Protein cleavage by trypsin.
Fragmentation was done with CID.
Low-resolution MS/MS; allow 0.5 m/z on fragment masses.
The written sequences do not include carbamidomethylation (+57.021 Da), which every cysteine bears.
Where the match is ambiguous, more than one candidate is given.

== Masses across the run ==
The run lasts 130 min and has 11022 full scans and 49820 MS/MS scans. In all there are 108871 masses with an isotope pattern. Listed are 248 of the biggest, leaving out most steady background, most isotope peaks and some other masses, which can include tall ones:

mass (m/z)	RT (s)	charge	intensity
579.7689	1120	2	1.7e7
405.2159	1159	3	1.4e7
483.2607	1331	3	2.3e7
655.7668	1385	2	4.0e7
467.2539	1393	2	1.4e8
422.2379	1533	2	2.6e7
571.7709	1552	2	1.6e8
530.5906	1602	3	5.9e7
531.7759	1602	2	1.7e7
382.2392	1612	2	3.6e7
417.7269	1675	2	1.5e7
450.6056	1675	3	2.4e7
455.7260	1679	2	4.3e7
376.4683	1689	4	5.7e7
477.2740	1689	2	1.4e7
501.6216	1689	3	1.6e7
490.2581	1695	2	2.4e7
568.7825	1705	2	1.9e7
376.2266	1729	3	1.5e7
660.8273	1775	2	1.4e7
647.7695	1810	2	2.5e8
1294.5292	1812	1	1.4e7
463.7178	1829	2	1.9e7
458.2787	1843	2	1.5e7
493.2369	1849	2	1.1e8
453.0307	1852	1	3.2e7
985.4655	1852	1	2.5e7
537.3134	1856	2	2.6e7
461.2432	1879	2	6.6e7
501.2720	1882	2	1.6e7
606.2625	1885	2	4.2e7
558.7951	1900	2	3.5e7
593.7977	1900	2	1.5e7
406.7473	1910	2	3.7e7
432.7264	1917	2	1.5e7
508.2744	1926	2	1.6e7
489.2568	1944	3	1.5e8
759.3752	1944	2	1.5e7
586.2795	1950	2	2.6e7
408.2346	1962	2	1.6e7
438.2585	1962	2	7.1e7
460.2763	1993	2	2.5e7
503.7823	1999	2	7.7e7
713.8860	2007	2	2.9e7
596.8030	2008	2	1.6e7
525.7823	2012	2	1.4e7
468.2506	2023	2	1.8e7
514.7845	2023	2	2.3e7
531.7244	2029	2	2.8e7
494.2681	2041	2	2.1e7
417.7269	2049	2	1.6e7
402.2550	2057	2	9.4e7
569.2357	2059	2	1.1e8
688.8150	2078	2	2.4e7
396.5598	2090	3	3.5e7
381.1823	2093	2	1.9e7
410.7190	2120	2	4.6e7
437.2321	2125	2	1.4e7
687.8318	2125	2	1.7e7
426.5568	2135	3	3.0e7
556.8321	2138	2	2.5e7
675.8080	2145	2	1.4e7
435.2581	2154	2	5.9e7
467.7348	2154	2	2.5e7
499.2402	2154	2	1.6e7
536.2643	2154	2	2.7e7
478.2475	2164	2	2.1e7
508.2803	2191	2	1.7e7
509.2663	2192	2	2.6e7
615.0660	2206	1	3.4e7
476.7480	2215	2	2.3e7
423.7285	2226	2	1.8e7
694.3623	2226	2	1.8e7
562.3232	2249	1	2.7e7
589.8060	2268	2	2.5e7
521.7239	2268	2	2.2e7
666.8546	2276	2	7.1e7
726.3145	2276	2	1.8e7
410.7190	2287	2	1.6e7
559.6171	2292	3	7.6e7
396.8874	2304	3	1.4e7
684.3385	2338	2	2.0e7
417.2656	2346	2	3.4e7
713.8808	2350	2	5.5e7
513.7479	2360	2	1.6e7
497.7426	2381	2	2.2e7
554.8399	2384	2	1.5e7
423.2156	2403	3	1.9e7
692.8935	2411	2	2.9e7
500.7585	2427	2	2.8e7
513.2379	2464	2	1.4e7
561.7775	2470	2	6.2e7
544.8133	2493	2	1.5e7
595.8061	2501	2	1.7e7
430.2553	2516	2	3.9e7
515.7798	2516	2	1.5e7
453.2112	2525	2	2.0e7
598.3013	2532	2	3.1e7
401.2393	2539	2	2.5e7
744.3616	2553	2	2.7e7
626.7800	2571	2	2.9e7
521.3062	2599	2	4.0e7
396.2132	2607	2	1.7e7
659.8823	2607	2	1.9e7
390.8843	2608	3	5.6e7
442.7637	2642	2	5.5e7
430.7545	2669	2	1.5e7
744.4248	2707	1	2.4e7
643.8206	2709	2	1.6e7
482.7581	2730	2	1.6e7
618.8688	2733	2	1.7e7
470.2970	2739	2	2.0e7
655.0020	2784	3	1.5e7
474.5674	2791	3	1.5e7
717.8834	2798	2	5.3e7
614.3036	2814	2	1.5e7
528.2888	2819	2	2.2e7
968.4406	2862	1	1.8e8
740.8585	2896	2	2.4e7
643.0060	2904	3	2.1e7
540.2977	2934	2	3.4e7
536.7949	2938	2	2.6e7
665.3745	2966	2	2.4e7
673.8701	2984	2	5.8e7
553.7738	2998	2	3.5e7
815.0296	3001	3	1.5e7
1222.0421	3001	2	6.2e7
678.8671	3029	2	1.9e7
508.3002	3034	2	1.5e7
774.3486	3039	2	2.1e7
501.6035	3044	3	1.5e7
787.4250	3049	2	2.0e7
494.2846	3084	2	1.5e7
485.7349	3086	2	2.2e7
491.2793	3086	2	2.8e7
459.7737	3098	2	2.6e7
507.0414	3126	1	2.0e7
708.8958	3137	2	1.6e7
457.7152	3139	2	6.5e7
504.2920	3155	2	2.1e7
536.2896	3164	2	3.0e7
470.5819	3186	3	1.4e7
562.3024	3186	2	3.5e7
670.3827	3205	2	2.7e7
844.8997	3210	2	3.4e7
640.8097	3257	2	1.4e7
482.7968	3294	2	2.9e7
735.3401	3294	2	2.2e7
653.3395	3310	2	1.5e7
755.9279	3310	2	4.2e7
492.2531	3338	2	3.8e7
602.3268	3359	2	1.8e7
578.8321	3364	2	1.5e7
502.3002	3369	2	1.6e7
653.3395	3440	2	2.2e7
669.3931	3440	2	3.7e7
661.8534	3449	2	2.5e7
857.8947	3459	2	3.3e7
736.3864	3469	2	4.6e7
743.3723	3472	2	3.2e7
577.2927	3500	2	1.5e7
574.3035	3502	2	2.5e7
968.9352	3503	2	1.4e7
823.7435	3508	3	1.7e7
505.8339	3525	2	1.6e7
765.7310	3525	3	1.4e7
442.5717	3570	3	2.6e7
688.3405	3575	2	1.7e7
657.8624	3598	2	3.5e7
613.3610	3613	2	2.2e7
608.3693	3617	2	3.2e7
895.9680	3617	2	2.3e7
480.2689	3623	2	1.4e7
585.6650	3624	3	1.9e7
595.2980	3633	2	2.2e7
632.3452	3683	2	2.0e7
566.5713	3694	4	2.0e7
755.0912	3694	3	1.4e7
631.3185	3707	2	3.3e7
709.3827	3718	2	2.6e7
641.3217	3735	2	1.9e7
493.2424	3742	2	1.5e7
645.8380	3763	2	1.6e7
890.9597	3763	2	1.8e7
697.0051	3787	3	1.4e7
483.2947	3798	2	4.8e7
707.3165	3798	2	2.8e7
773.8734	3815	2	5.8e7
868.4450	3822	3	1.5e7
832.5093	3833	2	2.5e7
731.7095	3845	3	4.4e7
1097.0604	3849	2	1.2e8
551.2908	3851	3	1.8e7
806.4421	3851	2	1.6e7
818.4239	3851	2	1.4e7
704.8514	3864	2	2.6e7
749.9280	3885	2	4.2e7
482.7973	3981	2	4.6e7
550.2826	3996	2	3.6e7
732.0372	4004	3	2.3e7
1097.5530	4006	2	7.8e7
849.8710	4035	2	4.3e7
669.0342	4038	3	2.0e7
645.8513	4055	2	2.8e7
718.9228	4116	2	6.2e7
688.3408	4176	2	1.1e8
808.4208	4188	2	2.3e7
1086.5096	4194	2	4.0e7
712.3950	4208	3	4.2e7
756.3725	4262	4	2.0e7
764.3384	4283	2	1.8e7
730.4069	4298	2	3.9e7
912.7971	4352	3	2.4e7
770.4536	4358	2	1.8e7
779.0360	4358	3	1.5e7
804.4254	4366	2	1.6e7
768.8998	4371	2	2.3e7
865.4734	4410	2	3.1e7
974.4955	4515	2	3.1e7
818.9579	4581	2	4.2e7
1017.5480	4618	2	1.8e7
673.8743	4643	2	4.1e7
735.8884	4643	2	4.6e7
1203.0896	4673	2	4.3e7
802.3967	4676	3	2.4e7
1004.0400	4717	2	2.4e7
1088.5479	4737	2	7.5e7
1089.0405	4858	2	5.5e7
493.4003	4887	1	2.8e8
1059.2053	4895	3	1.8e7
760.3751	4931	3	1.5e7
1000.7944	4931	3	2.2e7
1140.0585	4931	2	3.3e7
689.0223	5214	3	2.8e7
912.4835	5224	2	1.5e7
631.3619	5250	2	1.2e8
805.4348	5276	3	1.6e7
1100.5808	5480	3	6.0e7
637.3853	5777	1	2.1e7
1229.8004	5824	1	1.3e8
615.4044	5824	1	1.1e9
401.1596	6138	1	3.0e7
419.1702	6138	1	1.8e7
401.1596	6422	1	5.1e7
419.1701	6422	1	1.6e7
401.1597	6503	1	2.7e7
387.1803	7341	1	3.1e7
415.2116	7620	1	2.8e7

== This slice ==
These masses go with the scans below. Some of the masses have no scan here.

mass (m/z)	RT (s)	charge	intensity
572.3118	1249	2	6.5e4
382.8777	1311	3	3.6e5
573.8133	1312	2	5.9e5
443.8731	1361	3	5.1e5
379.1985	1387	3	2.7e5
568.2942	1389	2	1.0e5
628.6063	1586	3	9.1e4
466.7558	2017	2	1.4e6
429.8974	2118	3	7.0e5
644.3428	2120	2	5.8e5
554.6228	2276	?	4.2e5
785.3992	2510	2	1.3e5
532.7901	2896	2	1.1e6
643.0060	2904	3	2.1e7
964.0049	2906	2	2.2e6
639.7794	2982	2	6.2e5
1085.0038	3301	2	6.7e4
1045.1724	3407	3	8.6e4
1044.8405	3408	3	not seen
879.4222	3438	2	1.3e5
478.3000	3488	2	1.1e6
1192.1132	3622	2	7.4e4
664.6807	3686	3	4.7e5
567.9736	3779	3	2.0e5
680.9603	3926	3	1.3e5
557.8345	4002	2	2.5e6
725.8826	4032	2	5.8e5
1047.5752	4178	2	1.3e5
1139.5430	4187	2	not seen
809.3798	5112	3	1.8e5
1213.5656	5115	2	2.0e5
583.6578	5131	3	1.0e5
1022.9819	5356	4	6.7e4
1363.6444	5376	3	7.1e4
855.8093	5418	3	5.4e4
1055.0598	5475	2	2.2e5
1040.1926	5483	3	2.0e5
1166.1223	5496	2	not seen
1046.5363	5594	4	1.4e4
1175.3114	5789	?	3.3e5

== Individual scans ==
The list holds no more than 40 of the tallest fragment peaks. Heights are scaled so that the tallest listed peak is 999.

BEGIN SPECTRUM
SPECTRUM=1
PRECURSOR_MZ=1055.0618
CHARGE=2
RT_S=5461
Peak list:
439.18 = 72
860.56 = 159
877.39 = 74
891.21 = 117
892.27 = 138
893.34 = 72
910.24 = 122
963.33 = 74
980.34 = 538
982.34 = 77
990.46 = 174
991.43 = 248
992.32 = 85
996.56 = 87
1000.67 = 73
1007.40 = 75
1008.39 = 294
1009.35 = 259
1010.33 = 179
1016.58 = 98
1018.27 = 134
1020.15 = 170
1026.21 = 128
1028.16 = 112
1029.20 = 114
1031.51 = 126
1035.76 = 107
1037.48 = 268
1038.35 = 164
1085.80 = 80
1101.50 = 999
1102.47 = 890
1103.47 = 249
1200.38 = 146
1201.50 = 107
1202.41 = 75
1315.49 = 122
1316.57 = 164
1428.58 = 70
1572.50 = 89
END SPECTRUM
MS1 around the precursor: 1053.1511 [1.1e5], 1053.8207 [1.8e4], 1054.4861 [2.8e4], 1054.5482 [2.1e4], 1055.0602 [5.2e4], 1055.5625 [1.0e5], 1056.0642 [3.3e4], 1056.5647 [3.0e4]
Leading candidate: EFLFGSLDVPLSNLETSLK (0.90)
Peak labels: 1101.50 = y(10) | 1315.49 = y(12) | 1428.58 = y(13) | 1572.50 = y(15) | 860.56 = y(16)++ | 1008.39 = b(9) | 980.34 = a(9) | 891.21 = y(8) or b(8)-H2O | 990.46 = y(18)++ or b(9)-H2O | 1200.38 = y(11) or b(11)-H2O

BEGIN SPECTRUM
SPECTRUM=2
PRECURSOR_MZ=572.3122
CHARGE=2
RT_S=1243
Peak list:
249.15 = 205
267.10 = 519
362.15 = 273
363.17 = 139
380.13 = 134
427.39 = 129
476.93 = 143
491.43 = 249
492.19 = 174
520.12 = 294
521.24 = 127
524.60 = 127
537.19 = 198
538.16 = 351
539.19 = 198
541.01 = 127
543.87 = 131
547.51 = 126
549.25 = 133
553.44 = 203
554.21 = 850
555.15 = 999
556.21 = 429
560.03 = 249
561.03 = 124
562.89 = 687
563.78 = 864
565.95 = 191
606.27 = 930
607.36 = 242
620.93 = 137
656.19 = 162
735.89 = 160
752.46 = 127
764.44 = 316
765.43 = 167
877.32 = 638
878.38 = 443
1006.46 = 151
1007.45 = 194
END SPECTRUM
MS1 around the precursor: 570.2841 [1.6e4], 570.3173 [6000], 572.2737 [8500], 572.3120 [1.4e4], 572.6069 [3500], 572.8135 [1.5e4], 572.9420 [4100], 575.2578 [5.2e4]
Leading candidate: HELIINNYK (0.75) or none of these (0.25)
Peak labels: 538.16 = y(4) | 764.44 = y(6) | 877.32 = y(7) | 1006.46 = y(8) | 267.10 = b(2) | 380.13 = b(3) | 606.27 = b(5) | 249.15 = b(2)-H2O | 362.15 = b(3)-H2O | 562.89 = precursor-H2O++ | 607.36 = b(5) 13C | 765.43 = y(6) 13C | 878.38 = y(7) 13C

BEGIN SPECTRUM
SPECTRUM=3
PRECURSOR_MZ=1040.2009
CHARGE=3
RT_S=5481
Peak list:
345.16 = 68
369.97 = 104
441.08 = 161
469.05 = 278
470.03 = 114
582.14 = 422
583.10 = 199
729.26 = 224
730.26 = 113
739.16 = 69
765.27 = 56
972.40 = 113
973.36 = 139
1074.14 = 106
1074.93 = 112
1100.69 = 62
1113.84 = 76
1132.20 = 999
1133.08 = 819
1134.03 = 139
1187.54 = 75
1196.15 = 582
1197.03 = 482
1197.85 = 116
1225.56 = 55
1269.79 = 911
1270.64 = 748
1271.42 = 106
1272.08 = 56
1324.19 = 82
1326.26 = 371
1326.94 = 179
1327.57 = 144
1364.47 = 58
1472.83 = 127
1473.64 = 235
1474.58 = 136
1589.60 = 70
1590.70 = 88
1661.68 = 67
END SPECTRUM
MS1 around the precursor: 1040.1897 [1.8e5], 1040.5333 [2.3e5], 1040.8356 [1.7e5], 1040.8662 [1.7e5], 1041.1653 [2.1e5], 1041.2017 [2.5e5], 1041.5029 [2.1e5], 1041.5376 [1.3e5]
Leading candidate: LCQLLDEYSQILIASADNVGSNQLQGIR (0.60) or none of these (0.40)
Peak labels: 345.16 = y(3) | 972.40 = y(9) | 765.27 = y(15)++ | 739.16 = b(12)++ | 1589.60 = b(13) | 1074.14 = b(19)++ | 1472.83 = b(27)++

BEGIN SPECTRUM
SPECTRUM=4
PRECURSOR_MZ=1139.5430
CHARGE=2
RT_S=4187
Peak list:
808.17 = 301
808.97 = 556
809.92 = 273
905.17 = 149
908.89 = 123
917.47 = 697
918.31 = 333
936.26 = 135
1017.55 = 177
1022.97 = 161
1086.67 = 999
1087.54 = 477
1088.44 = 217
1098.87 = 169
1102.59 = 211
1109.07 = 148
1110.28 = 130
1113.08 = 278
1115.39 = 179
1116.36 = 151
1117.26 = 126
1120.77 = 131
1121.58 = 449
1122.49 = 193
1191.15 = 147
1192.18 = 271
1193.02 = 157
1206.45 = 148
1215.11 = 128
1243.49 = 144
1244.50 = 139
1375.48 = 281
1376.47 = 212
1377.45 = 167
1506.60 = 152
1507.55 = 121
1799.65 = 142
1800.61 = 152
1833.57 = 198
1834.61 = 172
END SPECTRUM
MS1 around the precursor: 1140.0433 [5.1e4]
Leading candidate: unidentified

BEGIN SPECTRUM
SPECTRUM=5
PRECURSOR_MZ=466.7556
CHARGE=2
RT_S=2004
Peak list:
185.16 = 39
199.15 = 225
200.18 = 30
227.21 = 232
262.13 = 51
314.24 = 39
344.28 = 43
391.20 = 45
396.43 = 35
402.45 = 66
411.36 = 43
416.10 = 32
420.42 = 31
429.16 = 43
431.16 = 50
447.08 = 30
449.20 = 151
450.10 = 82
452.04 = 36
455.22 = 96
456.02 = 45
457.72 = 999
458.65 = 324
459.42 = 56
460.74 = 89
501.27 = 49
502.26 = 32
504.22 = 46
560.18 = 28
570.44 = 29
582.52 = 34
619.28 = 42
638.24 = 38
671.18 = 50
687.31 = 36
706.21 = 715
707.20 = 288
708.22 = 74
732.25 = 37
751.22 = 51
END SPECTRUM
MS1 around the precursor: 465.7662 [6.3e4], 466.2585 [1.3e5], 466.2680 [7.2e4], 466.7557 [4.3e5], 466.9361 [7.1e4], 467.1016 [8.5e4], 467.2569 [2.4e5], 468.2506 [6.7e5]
Leading candidate: LLSDLESR (0.99)
Peak labels: 262.13 = y(2) | 391.20 = y(3) | 504.22 = y(4) | 619.28 = y(5) | 706.21 = y(6) | 227.21 = b(2) | 314.24 = b(3) | 429.16 = b(4) | 199.15 = a(2) | 457.72 = precursor-H2O++ | 707.20 = y(6) 13C

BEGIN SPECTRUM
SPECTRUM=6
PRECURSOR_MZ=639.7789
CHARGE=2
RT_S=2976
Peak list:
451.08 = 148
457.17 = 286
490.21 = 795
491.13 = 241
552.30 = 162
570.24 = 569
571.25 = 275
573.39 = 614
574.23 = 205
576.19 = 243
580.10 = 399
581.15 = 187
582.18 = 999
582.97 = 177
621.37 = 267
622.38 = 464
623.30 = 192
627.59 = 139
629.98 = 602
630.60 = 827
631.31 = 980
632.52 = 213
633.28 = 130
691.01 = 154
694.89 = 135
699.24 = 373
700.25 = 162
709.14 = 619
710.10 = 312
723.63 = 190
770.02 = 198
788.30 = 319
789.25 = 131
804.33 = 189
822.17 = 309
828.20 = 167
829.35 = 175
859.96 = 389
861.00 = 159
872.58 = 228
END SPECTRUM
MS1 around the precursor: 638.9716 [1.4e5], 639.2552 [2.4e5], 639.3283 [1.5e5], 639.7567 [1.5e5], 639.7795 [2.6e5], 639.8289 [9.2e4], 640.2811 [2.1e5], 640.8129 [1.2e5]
Leading candidate: AAATAALEEMDAD (0.90)
Peak labels: 451.08 = y(4) | 580.10 = y(5) | 709.14 = y(6) | 822.17 = y(7) | 457.17 = b(6) | 570.24 = b(7) | 699.24 = b(8) | 552.30 = b(7)-H2O | 630.60 = precursor-H2O++ | 571.25 = b(7) 13C | 581.15 = y(5) 13C | 700.25 = b(8) 13C | 710.10 = y(6) 13C

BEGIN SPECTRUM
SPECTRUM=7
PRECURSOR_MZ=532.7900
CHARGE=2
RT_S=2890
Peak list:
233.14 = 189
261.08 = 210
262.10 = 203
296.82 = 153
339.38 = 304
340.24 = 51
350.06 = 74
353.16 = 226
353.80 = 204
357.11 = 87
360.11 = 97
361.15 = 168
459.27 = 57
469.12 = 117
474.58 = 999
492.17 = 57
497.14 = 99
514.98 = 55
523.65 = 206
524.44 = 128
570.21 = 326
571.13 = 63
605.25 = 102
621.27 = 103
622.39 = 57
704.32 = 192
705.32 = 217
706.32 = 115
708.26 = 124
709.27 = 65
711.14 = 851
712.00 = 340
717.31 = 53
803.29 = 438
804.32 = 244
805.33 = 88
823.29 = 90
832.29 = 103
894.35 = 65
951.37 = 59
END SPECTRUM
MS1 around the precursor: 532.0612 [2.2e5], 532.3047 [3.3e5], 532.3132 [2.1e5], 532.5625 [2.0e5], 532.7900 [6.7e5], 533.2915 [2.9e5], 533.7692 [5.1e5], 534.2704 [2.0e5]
Leading candidate: LGADSFLVSR (0.99)
Peak labels: 262.10 = y(2) | 361.15 = y(3) | 621.27 = y(5) | 708.26 = y(6) | 823.29 = y(7) | 894.35 = y(8) | 951.37 = y(9) | 357.11 = b(4) | 704.32 = b(7) | 803.29 = b(8) | 523.65 = precursor-H2O++ | 709.27 = y(6) 13C | 804.32 = b(8) 13C

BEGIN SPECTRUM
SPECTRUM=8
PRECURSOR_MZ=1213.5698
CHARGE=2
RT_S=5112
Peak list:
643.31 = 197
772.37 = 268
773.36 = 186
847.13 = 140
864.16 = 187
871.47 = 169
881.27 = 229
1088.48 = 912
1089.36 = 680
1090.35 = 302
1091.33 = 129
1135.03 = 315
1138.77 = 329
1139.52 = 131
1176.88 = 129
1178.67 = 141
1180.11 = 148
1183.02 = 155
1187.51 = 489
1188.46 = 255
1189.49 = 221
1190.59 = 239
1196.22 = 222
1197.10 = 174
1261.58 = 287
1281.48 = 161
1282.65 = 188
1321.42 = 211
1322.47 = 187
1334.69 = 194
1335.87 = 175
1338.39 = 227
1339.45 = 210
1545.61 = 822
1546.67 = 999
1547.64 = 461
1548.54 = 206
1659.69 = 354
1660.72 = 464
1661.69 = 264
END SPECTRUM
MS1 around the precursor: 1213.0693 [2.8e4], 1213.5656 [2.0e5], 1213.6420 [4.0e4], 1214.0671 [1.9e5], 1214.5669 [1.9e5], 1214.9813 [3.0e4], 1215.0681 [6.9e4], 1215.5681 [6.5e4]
Leading candidate: ANEYASMNPNFVGCVENALGIR (0.90)
Peak labels: 643.31 = y(6) | 772.37 = y(7) | 871.47 = y(8) | 1088.48 = y(10) | 1187.51 = y(11) | 1334.69 = y(12) | 1545.61 = y(14) | 1659.69 = y(15) | 881.27 = b(8) | 1338.39 = b(12) | 864.16 = b(8)-NH3 | 1321.42 = b(12)-NH3 | 1089.36 = y(10) 13C | 1188.46 = y(11) 13C | 1322.47 = b(12)-NH3 13C | 1335.87 = y(12) 13C | 1339.45 = b(12) 13C

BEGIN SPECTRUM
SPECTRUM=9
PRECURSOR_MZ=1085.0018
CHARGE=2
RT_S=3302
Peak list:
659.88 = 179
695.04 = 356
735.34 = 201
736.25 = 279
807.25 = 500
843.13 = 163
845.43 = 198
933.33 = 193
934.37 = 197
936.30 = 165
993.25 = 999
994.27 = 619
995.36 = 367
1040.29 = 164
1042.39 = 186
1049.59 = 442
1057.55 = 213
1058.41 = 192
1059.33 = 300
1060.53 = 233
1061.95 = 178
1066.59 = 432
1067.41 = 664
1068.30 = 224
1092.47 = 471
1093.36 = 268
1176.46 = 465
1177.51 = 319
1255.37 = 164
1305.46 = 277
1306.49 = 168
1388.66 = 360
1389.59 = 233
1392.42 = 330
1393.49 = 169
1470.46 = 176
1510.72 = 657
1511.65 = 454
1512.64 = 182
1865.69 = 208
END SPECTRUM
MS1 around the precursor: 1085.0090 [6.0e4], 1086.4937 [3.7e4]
Leading candidate: LLEEYESGGVVGEACQCIR (0.90)
Peak labels: 736.25 = y(5) | 807.25 = y(6) | 936.30 = y(7) | 993.25 = y(8) | 1092.47 = y(9) | 1305.46 = y(12) | 1392.42 = y(13) | 843.13 = y(15)++ | 1176.46 = b(11) | 1059.33 = b(10)-H2O | 994.27 = y(8) 13C | 1093.36 = y(9) 13C | 1177.51 = b(11) 13C | 1306.49 = y(12) 13C | 1393.49 = y(13) 13C

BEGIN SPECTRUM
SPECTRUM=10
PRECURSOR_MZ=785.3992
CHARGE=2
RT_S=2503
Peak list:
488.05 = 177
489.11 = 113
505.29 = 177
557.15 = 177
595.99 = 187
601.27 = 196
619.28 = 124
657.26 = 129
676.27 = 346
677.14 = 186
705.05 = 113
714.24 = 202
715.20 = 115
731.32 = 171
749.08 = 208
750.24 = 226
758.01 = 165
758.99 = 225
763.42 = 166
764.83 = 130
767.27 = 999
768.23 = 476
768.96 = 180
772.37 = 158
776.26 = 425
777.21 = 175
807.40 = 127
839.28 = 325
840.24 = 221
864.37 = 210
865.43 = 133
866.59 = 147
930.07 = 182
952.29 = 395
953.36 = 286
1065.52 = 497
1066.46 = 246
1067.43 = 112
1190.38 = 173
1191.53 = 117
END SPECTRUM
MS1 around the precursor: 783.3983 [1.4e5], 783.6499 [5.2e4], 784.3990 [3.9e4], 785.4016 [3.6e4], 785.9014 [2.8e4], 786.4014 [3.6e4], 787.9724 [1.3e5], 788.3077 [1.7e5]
Leading candidate: YAGNVIIYGTNAEGK (0.90)
Peak labels: 619.28 = y(6) | 676.27 = y(7) | 839.28 = y(8) | 952.29 = y(9) | 1065.52 = y(10) | 505.29 = b(5) | 731.32 = b(7) | 488.05 = b(5)-NH3 | 714.24 = b(7)-NH3 | 601.27 = b(6)-NH3 or y(6)-H2O | 776.26 = precursor-H2O++ | 677.14 = y(7) 13C | 715.20 = b(7)-NH3 13C | 840.24 = y(8) 13C | 953.36 = y(9) 13C | 1066.46 = y(10) 13C

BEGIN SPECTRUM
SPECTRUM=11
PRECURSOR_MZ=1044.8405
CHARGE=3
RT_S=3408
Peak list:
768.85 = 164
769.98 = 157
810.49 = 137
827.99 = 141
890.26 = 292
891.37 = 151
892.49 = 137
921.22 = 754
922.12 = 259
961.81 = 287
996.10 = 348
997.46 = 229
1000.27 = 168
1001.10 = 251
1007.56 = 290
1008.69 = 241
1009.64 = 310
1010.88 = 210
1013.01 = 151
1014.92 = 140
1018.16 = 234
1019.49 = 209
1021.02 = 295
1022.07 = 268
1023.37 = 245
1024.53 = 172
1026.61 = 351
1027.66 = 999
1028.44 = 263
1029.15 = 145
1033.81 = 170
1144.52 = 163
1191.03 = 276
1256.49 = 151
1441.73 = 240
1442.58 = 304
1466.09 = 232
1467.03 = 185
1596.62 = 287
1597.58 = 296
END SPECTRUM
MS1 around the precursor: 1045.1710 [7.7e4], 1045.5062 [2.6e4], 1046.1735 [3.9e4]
Leading candidate: IHNCEVHQGEFGKPGSVIFWNYTLDGK (0.90)
Peak labels: 1256.49 = y(10) | 1442.58 = y(12) | 1596.62 = y(14) | 1191.03 = y(21)++ | 1441.73 = y(25)++ | 890.26 = b(7) | 1018.16 = b(8) | 768.85 = b(13)++ | 1000.27 = b(8)-H2O | 1597.58 = y(14) 13C

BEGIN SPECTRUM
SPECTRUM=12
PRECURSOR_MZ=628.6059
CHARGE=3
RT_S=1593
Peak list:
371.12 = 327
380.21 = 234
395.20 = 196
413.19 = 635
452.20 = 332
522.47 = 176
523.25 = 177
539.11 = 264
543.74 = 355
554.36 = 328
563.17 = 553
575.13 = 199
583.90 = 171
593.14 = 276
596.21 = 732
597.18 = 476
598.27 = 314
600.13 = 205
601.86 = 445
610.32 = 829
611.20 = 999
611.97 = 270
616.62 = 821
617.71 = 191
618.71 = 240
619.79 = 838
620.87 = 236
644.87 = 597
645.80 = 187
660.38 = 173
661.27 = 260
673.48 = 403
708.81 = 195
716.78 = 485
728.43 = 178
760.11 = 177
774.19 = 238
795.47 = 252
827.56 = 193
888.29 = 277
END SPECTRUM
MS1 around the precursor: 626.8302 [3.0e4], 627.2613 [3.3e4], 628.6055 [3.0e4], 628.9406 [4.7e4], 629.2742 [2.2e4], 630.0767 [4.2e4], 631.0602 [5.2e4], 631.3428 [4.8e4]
Leading candidate: KNEYESTGSEYGSGYGR (0.90)
Peak labels: 395.20 = y(3) | 452.20 = y(4) | 539.11 = y(5) | 596.21 = y(6) | 380.21 = y(7)++ | 888.29 = y(8) | 611.20 = y(12)++ | 563.17 = b(10)++ | 644.87 = b(11)++ | 673.48 = b(12)++ | 716.78 = b(13)++

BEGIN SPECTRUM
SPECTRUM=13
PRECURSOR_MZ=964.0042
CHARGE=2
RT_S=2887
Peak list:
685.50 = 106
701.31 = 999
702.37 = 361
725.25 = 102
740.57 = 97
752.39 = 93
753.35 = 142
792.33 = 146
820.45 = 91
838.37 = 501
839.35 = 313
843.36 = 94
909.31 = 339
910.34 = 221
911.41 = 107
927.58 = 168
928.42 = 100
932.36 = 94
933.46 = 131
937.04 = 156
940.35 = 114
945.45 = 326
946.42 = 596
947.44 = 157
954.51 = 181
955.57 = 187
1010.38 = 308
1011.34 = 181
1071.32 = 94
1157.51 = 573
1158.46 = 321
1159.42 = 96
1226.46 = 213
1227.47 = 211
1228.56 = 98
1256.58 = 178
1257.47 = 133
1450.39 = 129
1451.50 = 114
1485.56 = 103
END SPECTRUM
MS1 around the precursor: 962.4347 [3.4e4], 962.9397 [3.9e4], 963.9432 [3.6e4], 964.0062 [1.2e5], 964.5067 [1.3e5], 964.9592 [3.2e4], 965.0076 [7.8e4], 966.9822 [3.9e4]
Leading candidate: NQTVDLVFTAHPTQSIR (0.99)
Peak labels: 701.31 = y(6) | 838.37 = y(7) | 909.31 = y(8) | 1010.38 = y(9) | 1157.51 = y(10) | 1256.58 = y(11) | 685.50 = y(12)++ | 792.33 = y(14)++ | 843.36 = y(15)++ | 1226.46 = b(11) | 752.39 = b(7)-H2O | 753.35 = b(7)-NH3 | 820.45 = b(15)++ or y(7)-H2O | 702.37 = y(6) 13C | 839.35 = y(7) 13C | 910.34 = y(8) 13C | 1011.34 = y(9) 13C | 1158.46 = y(10) 13C | 1257.47 = y(11) 13C

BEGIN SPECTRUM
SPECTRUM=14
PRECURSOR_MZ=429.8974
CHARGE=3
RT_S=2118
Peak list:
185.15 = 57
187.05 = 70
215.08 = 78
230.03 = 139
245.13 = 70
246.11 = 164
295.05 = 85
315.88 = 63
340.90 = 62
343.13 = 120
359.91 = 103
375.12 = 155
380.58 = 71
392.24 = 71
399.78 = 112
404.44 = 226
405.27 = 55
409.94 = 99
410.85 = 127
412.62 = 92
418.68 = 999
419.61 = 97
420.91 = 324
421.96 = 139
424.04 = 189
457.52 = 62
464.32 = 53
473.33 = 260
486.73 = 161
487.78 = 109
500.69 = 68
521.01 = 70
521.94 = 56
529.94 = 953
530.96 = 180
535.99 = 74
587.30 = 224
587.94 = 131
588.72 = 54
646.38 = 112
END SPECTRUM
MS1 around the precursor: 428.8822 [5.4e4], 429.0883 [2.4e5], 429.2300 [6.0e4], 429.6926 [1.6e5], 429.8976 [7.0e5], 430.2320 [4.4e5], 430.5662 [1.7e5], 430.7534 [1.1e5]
Leading candidate: NDIKVDDLEVK (0.99)
Peak labels: 246.11 = y(2) | 375.12 = y(3) | 359.91 = y(6)++ | 473.33 = y(8)++ | 529.94 = y(9)++ | 587.30 = y(10)++ | 230.03 = b(2) | 343.13 = b(3) or b(6)++ | 424.04 = precursor-H2O+++

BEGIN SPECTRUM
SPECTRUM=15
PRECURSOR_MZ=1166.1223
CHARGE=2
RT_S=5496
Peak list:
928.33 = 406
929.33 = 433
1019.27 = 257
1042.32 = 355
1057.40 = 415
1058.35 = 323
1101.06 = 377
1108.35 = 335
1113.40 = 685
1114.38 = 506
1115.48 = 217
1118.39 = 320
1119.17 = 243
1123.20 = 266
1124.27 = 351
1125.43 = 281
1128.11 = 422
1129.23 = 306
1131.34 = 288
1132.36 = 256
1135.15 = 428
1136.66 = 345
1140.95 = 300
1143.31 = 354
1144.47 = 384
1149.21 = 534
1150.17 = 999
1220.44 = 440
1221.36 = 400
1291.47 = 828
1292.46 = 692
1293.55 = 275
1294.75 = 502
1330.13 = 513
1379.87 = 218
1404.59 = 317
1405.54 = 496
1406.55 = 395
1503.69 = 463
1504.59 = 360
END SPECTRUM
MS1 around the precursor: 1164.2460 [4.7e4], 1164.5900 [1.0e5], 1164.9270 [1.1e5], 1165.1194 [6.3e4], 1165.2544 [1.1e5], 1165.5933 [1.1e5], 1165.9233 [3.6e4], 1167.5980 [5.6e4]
Leading candidate: unassigned

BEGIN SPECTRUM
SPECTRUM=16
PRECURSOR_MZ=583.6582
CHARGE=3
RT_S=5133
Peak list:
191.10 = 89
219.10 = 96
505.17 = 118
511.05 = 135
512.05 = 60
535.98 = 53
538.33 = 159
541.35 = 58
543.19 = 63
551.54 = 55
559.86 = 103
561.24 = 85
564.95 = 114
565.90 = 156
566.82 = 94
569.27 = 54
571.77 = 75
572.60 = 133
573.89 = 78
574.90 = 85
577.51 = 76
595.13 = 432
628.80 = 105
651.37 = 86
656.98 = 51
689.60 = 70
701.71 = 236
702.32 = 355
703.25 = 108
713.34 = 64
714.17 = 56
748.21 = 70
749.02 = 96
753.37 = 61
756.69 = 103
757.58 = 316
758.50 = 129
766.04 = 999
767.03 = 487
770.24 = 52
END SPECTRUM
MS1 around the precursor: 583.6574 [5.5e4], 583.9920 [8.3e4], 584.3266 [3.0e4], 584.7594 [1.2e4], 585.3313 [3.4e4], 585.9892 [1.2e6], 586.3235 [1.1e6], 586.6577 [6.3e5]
Leading candidate: AFQTILSEIYHVISK (0.90)
Peak labels: 538.33 = y(9)++ | 595.13 = y(10)++ | 651.37 = y(11)++ | 766.04 = y(13)++ | 511.05 = y(13)+++ | 219.10 = b(2) | 561.24 = b(5) | 574.90 = b(10)-H2O++ | 191.10 = a(2) | 701.71 = y(12)++ or b(12)++

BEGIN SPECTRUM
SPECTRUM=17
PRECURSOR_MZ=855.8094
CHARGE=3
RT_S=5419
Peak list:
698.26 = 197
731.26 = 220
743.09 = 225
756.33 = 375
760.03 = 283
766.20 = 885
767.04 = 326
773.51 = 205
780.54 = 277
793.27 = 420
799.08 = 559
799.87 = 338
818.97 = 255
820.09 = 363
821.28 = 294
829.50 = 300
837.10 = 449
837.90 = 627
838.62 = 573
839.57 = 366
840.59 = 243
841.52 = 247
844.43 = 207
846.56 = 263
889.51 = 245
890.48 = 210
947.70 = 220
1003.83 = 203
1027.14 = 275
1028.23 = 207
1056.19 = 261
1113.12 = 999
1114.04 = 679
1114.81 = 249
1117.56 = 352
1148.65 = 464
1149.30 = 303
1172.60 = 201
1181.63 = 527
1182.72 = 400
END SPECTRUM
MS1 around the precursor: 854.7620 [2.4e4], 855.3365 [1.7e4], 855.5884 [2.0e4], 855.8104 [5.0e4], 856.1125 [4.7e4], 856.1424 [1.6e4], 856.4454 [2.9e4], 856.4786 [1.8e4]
Leading candidate: no confident match

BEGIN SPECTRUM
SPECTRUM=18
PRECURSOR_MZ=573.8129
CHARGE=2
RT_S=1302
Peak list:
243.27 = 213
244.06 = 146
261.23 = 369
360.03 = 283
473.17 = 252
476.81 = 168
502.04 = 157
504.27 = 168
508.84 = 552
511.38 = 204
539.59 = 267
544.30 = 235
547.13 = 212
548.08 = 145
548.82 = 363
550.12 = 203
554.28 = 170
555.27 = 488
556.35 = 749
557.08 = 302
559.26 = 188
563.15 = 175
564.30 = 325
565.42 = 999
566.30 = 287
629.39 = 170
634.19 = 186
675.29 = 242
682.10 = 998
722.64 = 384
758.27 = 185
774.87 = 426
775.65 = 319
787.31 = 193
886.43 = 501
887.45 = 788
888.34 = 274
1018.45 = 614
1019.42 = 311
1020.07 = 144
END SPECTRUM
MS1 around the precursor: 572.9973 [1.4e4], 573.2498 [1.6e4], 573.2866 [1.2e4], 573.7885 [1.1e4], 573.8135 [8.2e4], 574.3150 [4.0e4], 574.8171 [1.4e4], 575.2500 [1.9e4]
Leading candidate: KMEEGVIVNK (0.99)
Peak labels: 261.23 = y(2) | 360.03 = y(3) | 473.17 = y(4) | 629.39 = y(6) | 758.27 = y(7) | 887.45 = y(8) | 1018.45 = y(9) | 787.31 = b(7) | 886.43 = b(8) | 243.27 = b(2)-NH3 or y(2)-H2O | 888.34 = y(8) 13C | 1019.42 = y(9) 13C

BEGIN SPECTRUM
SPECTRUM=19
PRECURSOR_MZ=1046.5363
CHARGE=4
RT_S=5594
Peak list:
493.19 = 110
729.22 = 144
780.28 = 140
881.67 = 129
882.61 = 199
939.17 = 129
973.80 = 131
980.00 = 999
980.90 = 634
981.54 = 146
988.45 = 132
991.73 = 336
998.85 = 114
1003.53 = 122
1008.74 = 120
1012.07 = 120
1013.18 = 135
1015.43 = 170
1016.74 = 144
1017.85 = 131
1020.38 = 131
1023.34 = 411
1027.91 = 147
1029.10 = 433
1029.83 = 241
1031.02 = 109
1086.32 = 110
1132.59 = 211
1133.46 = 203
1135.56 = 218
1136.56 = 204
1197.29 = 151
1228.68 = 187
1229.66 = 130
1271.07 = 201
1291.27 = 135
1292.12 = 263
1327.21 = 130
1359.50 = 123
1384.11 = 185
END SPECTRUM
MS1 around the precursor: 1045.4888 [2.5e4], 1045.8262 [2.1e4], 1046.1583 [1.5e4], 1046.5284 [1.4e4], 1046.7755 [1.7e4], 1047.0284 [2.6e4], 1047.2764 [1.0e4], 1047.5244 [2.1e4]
Leading candidate: no peptide assigned

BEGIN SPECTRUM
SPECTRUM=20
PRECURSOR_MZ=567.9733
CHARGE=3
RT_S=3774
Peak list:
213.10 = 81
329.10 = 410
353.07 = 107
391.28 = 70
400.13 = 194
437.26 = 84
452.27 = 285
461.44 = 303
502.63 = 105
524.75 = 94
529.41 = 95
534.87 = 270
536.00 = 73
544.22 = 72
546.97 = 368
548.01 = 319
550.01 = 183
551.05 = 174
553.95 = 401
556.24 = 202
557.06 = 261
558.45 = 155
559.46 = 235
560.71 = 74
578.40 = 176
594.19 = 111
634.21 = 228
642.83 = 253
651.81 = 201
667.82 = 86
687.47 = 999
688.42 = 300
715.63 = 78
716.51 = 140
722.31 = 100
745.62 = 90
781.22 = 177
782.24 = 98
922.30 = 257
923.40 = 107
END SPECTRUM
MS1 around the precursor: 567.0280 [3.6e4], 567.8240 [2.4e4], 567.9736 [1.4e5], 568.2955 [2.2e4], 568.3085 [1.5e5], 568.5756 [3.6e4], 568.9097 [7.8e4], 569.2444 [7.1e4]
Leading candidate: N(deam)GRPVPVTVFSFAGPR (0.80) or none of these (0.20)
Peak labels: 400.13 = y(4) | 634.21 = y(6) | 781.22 = y(7) | 391.28 = y(7)++ | 461.44 = b(9)++ | 534.87 = b(10)++ | 578.40 = b(11)++ | 651.81 = b(12)++ | 715.63 = b(14)++ | 452.27 = b(9)-H2O++ | 642.83 = b(12)-H2O++ | 594.19 = a(6) | 329.10 = y(3) or b(3) | 687.47 = y(13)++ or b(13)++ | 782.24 = y(7) 13C

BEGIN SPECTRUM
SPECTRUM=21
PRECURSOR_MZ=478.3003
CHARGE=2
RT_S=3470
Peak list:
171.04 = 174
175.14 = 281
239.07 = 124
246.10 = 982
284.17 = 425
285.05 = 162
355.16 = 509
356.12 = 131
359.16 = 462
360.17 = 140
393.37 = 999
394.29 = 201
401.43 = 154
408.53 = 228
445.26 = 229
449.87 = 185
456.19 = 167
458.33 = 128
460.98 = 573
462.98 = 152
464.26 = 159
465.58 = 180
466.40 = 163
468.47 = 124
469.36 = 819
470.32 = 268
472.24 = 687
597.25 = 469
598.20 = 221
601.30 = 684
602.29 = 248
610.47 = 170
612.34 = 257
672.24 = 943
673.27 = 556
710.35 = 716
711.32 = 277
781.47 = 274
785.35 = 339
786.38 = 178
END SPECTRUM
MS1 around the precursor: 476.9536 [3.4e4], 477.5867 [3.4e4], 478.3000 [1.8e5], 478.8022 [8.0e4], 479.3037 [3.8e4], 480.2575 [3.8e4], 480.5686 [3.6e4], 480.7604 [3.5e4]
Leading candidate: GLIAEIIAR (0.99)
Peak labels: 175.14 = y(1) | 246.10 = y(2) | 359.16 = y(3) | 472.24 = y(4) | 601.30 = y(5) | 672.24 = y(6) | 785.35 = y(7) | 393.37 = y(7)++ | 449.87 = y(8)++ | 171.04 = b(2) | 284.17 = b(3) | 355.16 = b(4) | 597.25 = b(6) | 710.35 = b(7) | 781.47 = b(8) | 456.19 = a(5) | 469.36 = precursor-H2O++ | 356.12 = b(4) 13C | 360.17 = y(3) 13C | 598.20 = b(6) 13C | 602.29 = y(5) 13C | 711.32 = b(7) 13C | 786.38 = y(7) 13C

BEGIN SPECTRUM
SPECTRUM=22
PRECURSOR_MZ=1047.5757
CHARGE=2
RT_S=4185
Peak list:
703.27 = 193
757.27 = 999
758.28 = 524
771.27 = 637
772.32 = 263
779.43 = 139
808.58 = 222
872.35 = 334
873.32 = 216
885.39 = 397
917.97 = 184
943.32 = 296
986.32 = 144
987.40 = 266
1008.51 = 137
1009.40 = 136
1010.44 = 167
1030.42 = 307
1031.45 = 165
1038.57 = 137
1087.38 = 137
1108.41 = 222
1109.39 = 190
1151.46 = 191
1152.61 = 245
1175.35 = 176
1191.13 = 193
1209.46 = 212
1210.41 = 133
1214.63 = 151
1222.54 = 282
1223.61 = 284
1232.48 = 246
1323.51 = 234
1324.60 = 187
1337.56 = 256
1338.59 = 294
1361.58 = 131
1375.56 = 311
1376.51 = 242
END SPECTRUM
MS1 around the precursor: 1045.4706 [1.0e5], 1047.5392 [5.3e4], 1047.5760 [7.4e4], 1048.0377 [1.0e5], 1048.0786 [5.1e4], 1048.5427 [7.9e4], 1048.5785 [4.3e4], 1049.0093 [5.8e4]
Leading candidate: AIEIAAGELIAVATPGEVNQK (0.60) or none of these (0.40)
Peak labels: 771.27 = y(7) | 872.35 = y(8) | 943.32 = y(9) | 1151.46 = b(12) | 1222.54 = b(13) | 1323.51 = b(14) | 1209.46 = y(12)-NH3 | 1038.57 = precursor-H2O++ | 772.32 = y(7) 13C | 873.32 = y(8) 13C | 1210.41 = y(12)-NH3 13C | 1324.60 = b(14) 13C

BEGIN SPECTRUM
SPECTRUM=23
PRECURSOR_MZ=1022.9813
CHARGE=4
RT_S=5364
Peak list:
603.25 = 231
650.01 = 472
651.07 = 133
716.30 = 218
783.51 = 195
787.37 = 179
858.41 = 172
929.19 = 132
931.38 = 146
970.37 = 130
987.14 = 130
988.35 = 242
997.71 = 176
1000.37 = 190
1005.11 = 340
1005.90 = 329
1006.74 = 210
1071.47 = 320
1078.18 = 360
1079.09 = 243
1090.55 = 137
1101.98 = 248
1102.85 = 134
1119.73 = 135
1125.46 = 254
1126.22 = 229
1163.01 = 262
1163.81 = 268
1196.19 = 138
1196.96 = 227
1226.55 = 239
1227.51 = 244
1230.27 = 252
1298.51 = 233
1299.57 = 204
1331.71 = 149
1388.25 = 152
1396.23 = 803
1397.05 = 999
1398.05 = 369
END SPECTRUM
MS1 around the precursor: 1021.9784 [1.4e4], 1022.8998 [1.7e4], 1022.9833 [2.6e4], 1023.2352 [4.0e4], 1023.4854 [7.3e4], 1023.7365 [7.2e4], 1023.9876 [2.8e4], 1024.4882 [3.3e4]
Leading candidate: AATSGQAFPQCVFDHWDMLSSDPLEPGSQAAAIVTDIR (0.90)
Peak labels: 603.25 = y(5) | 716.30 = y(6) | 787.37 = y(7) | 858.41 = y(8) | 1298.51 = y(13) | 650.01 = y(13)++ | 1125.46 = b(20)++ | 1226.55 = b(22)++ | 1331.71 = b(24)++ | 1396.23 = b(25)++ | 931.38 = a(10) | 1299.57 = y(13) 13C

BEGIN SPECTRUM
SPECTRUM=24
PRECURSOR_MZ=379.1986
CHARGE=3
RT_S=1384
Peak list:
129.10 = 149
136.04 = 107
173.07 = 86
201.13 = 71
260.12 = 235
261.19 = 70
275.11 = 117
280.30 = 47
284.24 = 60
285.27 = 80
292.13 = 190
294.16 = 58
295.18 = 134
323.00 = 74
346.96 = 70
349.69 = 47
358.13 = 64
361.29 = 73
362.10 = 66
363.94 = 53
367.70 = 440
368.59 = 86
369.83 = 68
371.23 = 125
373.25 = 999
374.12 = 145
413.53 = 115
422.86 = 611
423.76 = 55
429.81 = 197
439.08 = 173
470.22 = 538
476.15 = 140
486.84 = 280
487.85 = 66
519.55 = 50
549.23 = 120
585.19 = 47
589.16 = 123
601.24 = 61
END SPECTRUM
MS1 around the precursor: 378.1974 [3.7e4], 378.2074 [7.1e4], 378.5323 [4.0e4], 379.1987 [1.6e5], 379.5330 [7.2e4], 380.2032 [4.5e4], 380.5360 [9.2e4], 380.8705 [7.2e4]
Leading candidate: YKPPTCEIK (0.99)
Peak labels: 260.12 = y(2) | 549.23 = y(4) | 422.86 = y(7)++ | 292.13 = b(2) | 294.16 = b(5)++ | 439.08 = b(7)++ | 129.10 = y(1)-H2O | 285.27 = b(5)-H2O++ | 429.81 = b(7)-H2O++ | 361.29 = a(3) | 275.11 = y(4)++ or b(2)-NH3 | 371.23 = b(3)-H2O or y(3)-H2O | 373.25 = precursor-H2O+++ | 136.04 = Y immonium

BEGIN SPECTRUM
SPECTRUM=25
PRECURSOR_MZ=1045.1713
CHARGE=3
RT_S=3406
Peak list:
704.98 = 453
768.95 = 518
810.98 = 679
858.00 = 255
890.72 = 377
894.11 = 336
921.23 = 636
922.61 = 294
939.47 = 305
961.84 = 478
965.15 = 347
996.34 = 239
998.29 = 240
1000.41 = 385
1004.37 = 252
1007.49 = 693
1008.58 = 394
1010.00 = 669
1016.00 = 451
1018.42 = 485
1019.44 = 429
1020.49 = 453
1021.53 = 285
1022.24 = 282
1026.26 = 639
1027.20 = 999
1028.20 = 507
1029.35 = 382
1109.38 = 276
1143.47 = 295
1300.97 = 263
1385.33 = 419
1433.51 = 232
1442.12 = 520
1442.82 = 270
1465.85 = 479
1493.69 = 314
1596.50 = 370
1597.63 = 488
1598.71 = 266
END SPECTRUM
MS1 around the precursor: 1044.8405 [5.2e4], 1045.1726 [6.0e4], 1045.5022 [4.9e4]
Leading candidate: IHN(deam)CEVHQGEFGKPGSVIFWNYTLDGK (0.15) or IHNCEVHQGEFGKPGSVIFWNYTLDGK as its M+1 isotope (0.15) or IHNCEVHQ(deam)GEFGKPGSVIFWNYTLDGK (0.10) or none of these (0.60)
Peak labels (top candidate): 1143.47 = y(9) | 1442.82 = y(12) | 965.15 = y(17)++ | 1442.12 = y(25)++ | 961.84 = y(25)+++ | 1007.49 = y(26)+++ | 939.47 = b(17)++ | 1300.97 = b(22)++ | 1465.85 = b(25)++ | 996.34 = y(8) or b(18)++ | 1433.51 = y(25)-H2O++ or y(25)-NH3++

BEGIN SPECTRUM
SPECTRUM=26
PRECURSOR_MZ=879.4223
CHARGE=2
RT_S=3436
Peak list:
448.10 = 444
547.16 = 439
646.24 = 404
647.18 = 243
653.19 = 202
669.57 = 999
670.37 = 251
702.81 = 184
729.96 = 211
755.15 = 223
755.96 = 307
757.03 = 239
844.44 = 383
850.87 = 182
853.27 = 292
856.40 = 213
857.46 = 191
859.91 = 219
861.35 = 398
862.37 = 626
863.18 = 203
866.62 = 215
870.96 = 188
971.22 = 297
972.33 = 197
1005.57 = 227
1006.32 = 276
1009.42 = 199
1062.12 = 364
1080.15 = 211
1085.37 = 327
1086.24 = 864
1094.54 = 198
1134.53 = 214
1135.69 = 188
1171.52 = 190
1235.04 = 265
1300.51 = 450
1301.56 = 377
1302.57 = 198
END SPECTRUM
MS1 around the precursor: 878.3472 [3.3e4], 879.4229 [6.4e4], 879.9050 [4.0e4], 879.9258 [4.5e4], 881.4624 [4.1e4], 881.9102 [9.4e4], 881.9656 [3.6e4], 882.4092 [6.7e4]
Leading candidate: TFSGSGSEMDIVVSSVR (0.90)
Peak labels: 448.10 = y(4) | 547.16 = y(5) | 646.24 = y(6) | 1005.57 = y(9) | 1134.53 = y(10) | 755.15 = y(15)++ | 856.40 = y(8)-H2O | 702.81 = y(14)-H2O++ | 971.22 = a(10) | 1135.69 = y(10) 13C

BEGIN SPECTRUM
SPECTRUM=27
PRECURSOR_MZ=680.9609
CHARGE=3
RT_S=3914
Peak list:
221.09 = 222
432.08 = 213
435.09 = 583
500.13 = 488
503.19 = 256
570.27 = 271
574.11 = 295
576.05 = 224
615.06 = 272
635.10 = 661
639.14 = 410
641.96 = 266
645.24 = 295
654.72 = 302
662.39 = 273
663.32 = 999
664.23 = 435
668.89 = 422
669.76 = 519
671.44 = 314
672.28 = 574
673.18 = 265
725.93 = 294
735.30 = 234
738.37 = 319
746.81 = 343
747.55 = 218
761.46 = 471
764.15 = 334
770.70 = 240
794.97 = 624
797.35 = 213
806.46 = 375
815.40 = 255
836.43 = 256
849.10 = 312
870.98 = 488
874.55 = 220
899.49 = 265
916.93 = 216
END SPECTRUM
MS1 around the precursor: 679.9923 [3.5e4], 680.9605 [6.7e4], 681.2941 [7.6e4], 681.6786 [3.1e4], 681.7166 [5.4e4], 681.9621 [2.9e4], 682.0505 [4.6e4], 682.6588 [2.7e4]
Leading candidate: YYGGNEYIDMAESLCQK (0.60) or none of these (0.40)
Peak labels: 435.09 = y(3) | 635.10 = y(5) | 764.15 = y(6) | 221.09 = b(4)++ | 639.14 = b(11)++ | 747.55 = b(13)++ | 738.37 = b(13)-H2O++ | 794.97 = b(14)-H2O++

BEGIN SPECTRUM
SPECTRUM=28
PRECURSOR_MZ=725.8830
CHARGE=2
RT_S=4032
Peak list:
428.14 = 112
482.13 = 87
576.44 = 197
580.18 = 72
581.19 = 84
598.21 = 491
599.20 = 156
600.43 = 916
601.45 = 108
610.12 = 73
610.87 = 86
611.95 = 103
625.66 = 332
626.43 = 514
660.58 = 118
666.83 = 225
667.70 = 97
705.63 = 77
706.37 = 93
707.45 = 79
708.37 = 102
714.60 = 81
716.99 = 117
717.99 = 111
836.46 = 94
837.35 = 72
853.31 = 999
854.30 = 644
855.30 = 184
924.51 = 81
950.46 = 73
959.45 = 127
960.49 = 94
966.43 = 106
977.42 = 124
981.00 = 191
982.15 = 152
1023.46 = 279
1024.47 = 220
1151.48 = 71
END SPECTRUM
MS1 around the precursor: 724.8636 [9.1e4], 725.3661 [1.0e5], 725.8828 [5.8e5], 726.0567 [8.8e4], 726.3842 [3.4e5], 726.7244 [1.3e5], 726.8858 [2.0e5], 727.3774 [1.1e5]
Leading candidate: AEVQGLPFFDTVK (0.90)
Peak labels: 853.31 = y(7) | 966.43 = y(8) | 1023.46 = y(9) | 1151.48 = y(10) | 576.44 = y(10)++ | 625.66 = y(11)++ | 428.14 = b(4) | 598.21 = b(6) | 580.18 = b(6)-H2O | 581.19 = b(6)-NH3 | 716.99 = precursor-H2O++ | 599.20 = b(6) 13C | 854.30 = y(7) 13C | 1024.47 = y(9) 13C

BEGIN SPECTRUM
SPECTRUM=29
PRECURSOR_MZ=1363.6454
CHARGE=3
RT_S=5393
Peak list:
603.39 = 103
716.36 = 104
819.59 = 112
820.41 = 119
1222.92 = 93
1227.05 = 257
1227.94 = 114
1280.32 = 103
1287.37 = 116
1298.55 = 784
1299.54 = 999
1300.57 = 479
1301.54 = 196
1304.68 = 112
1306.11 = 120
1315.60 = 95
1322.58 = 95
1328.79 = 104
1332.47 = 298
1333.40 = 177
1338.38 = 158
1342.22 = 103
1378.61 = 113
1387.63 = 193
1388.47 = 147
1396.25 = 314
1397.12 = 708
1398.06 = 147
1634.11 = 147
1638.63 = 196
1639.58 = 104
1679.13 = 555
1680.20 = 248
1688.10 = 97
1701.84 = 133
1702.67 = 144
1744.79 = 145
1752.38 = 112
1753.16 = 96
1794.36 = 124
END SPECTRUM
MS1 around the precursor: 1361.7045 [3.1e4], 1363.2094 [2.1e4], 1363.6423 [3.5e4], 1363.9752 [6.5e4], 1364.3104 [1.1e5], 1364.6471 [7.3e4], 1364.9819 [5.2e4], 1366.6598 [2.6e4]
Same neutral mass as scan 23, at another charge and at about the same time. Recurring here: that scan's b(25)++, y(5) and y(13).
Leading candidate: AATSGQAFPQCVFDHWDMLSSDPLEPGSQAAAIVTDIR (0.60) or none of these (0.40)
Peak labels: 603.39 = y(5) | 1298.55 = y(13) | 819.59 = y(16)++ | 1396.25 = b(25)++ | 1322.58 = b(24)-H2O++ | 716.36 = y(6) or b(8)-H2O

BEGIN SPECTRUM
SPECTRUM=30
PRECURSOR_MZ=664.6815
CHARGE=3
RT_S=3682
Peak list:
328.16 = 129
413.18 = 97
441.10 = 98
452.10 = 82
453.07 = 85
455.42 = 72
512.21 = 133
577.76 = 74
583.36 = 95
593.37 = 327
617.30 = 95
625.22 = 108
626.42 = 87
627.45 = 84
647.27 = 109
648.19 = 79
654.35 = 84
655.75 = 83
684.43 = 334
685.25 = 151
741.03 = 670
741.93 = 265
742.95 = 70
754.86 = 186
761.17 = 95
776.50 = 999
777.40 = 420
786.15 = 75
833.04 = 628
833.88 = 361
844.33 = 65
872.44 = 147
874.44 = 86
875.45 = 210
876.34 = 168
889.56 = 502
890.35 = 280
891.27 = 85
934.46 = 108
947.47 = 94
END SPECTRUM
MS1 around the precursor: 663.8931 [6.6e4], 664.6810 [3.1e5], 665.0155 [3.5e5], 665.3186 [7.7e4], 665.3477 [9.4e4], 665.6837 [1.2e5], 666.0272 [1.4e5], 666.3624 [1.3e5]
Leading candidate: VDILAINVDDEELSYKR (0.99)
Peak labels: 577.76 = y(9)++ | 684.43 = y(11)++ | 741.03 = y(12)++ | 776.50 = y(13)++ | 833.04 = y(14)++ | 889.56 = y(15)++ | 593.37 = y(15)+++ | 947.47 = y(16)++ | 328.16 = b(3) | 441.10 = b(4) | 512.21 = b(5) | 625.22 = b(6) | 754.86 = b(14)-H2O++

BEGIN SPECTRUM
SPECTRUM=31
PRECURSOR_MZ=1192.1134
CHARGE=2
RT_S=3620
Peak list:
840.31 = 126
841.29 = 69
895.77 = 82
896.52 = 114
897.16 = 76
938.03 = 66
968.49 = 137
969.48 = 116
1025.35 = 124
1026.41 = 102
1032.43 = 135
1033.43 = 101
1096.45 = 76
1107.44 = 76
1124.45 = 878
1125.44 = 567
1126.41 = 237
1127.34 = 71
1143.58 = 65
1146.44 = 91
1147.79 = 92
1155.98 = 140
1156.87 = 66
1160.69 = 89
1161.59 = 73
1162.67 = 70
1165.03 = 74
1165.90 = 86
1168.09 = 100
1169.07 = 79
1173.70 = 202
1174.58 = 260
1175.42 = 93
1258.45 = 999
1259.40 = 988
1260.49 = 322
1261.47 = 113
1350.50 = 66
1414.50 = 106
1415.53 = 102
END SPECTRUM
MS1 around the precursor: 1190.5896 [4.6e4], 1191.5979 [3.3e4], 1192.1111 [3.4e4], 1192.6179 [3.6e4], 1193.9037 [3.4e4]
Leading candidate: AVQVLEEAQGVPEPTSSSLIDGR as its M+1 isotope (0.90)
Peak labels: 1032.43 = y(10) | 1258.45 = y(12) | 1414.50 = y(14) | 1155.98 = y(22)++ | 840.31 = b(8) | 968.49 = b(9) | 1025.35 = b(10) | 1124.45 = b(11) | 1350.50 = b(13) | 1143.58 = y(11)-H2O | 1107.44 = b(11)-NH3 | 1096.45 = a(11) | 841.29 = b(8) 13C | 1026.41 = b(10) 13C | 1033.43 = y(10) 13C | 1125.44 = b(11) 13C | 1259.40 = y(12) 13C | 1415.53 = y(14) 13C

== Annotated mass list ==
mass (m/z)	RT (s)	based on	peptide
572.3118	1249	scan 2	HELIINNYK (uncertain)
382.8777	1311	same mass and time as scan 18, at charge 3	KMEEGVIVNK
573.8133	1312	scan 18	KMEEGVIVNK
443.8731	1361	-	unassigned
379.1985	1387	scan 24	YKPPTCEIK
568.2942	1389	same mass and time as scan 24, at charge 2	YKPPTCEIK
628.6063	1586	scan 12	KNEYESTGSEYGSGYGR
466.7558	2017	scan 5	LLSDLESR
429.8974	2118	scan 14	NDIKVDDLEVK
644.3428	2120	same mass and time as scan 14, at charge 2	NDIKVDDLEVK
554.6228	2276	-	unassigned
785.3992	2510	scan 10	YAGNVIIYGTNAEGK
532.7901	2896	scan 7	LGADSFLVSR
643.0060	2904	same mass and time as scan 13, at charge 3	NQTVDLVFTAHPTQSIR
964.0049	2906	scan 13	NQTVDLVFTAHPTQSIR
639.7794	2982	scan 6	AAATAALEEMDAD
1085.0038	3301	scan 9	LLEEYESGGVVGEACQCIR
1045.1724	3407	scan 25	IHN(deam)CEVHQGEFGKPGSVIFWNYTLDGK (only a guess)
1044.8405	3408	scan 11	IHNCEVHQGEFGKPGSVIFWNYTLDGK
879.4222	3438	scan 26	TFSGSGSEMDIVVSSVR
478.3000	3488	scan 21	GLIAEIIAR
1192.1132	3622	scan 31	AVQVLEEAQGVPEPTSSSLIDGR as its M+1 isotope
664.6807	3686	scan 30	VDILAINVDDEELSYKR
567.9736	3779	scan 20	N(deam)GRPVPVTVFSFAGPR (uncertain)
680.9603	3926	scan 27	YYGGNEYIDMAESLCQK (uncertain)
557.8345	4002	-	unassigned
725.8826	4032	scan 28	AEVQGLPFFDTVK
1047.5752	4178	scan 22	AIEIAAGELIAVATPGEVNQK (uncertain)
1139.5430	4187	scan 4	unassigned
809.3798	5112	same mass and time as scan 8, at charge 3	ANEYASMNPNFVGCVENALGIR
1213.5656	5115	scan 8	ANEYASMNPNFVGCVENALGIR
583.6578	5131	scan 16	AFQTILSEIYHVISK
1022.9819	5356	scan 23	AATSGQAFPQCVFDHWDMLSSDPLEPGSQAAAIVTDIR
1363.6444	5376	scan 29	AATSGQAFPQCVFDHWDMLSSDPLEPGSQAAAIVTDIR (uncertain)
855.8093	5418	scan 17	unassigned
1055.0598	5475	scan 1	EFLFGSLDVPLSNLETSLK
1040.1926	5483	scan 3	LCQLLDEYSQILIASADNVGSNQLQGIR (uncertain)
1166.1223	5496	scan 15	unassigned
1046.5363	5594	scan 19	unassigned
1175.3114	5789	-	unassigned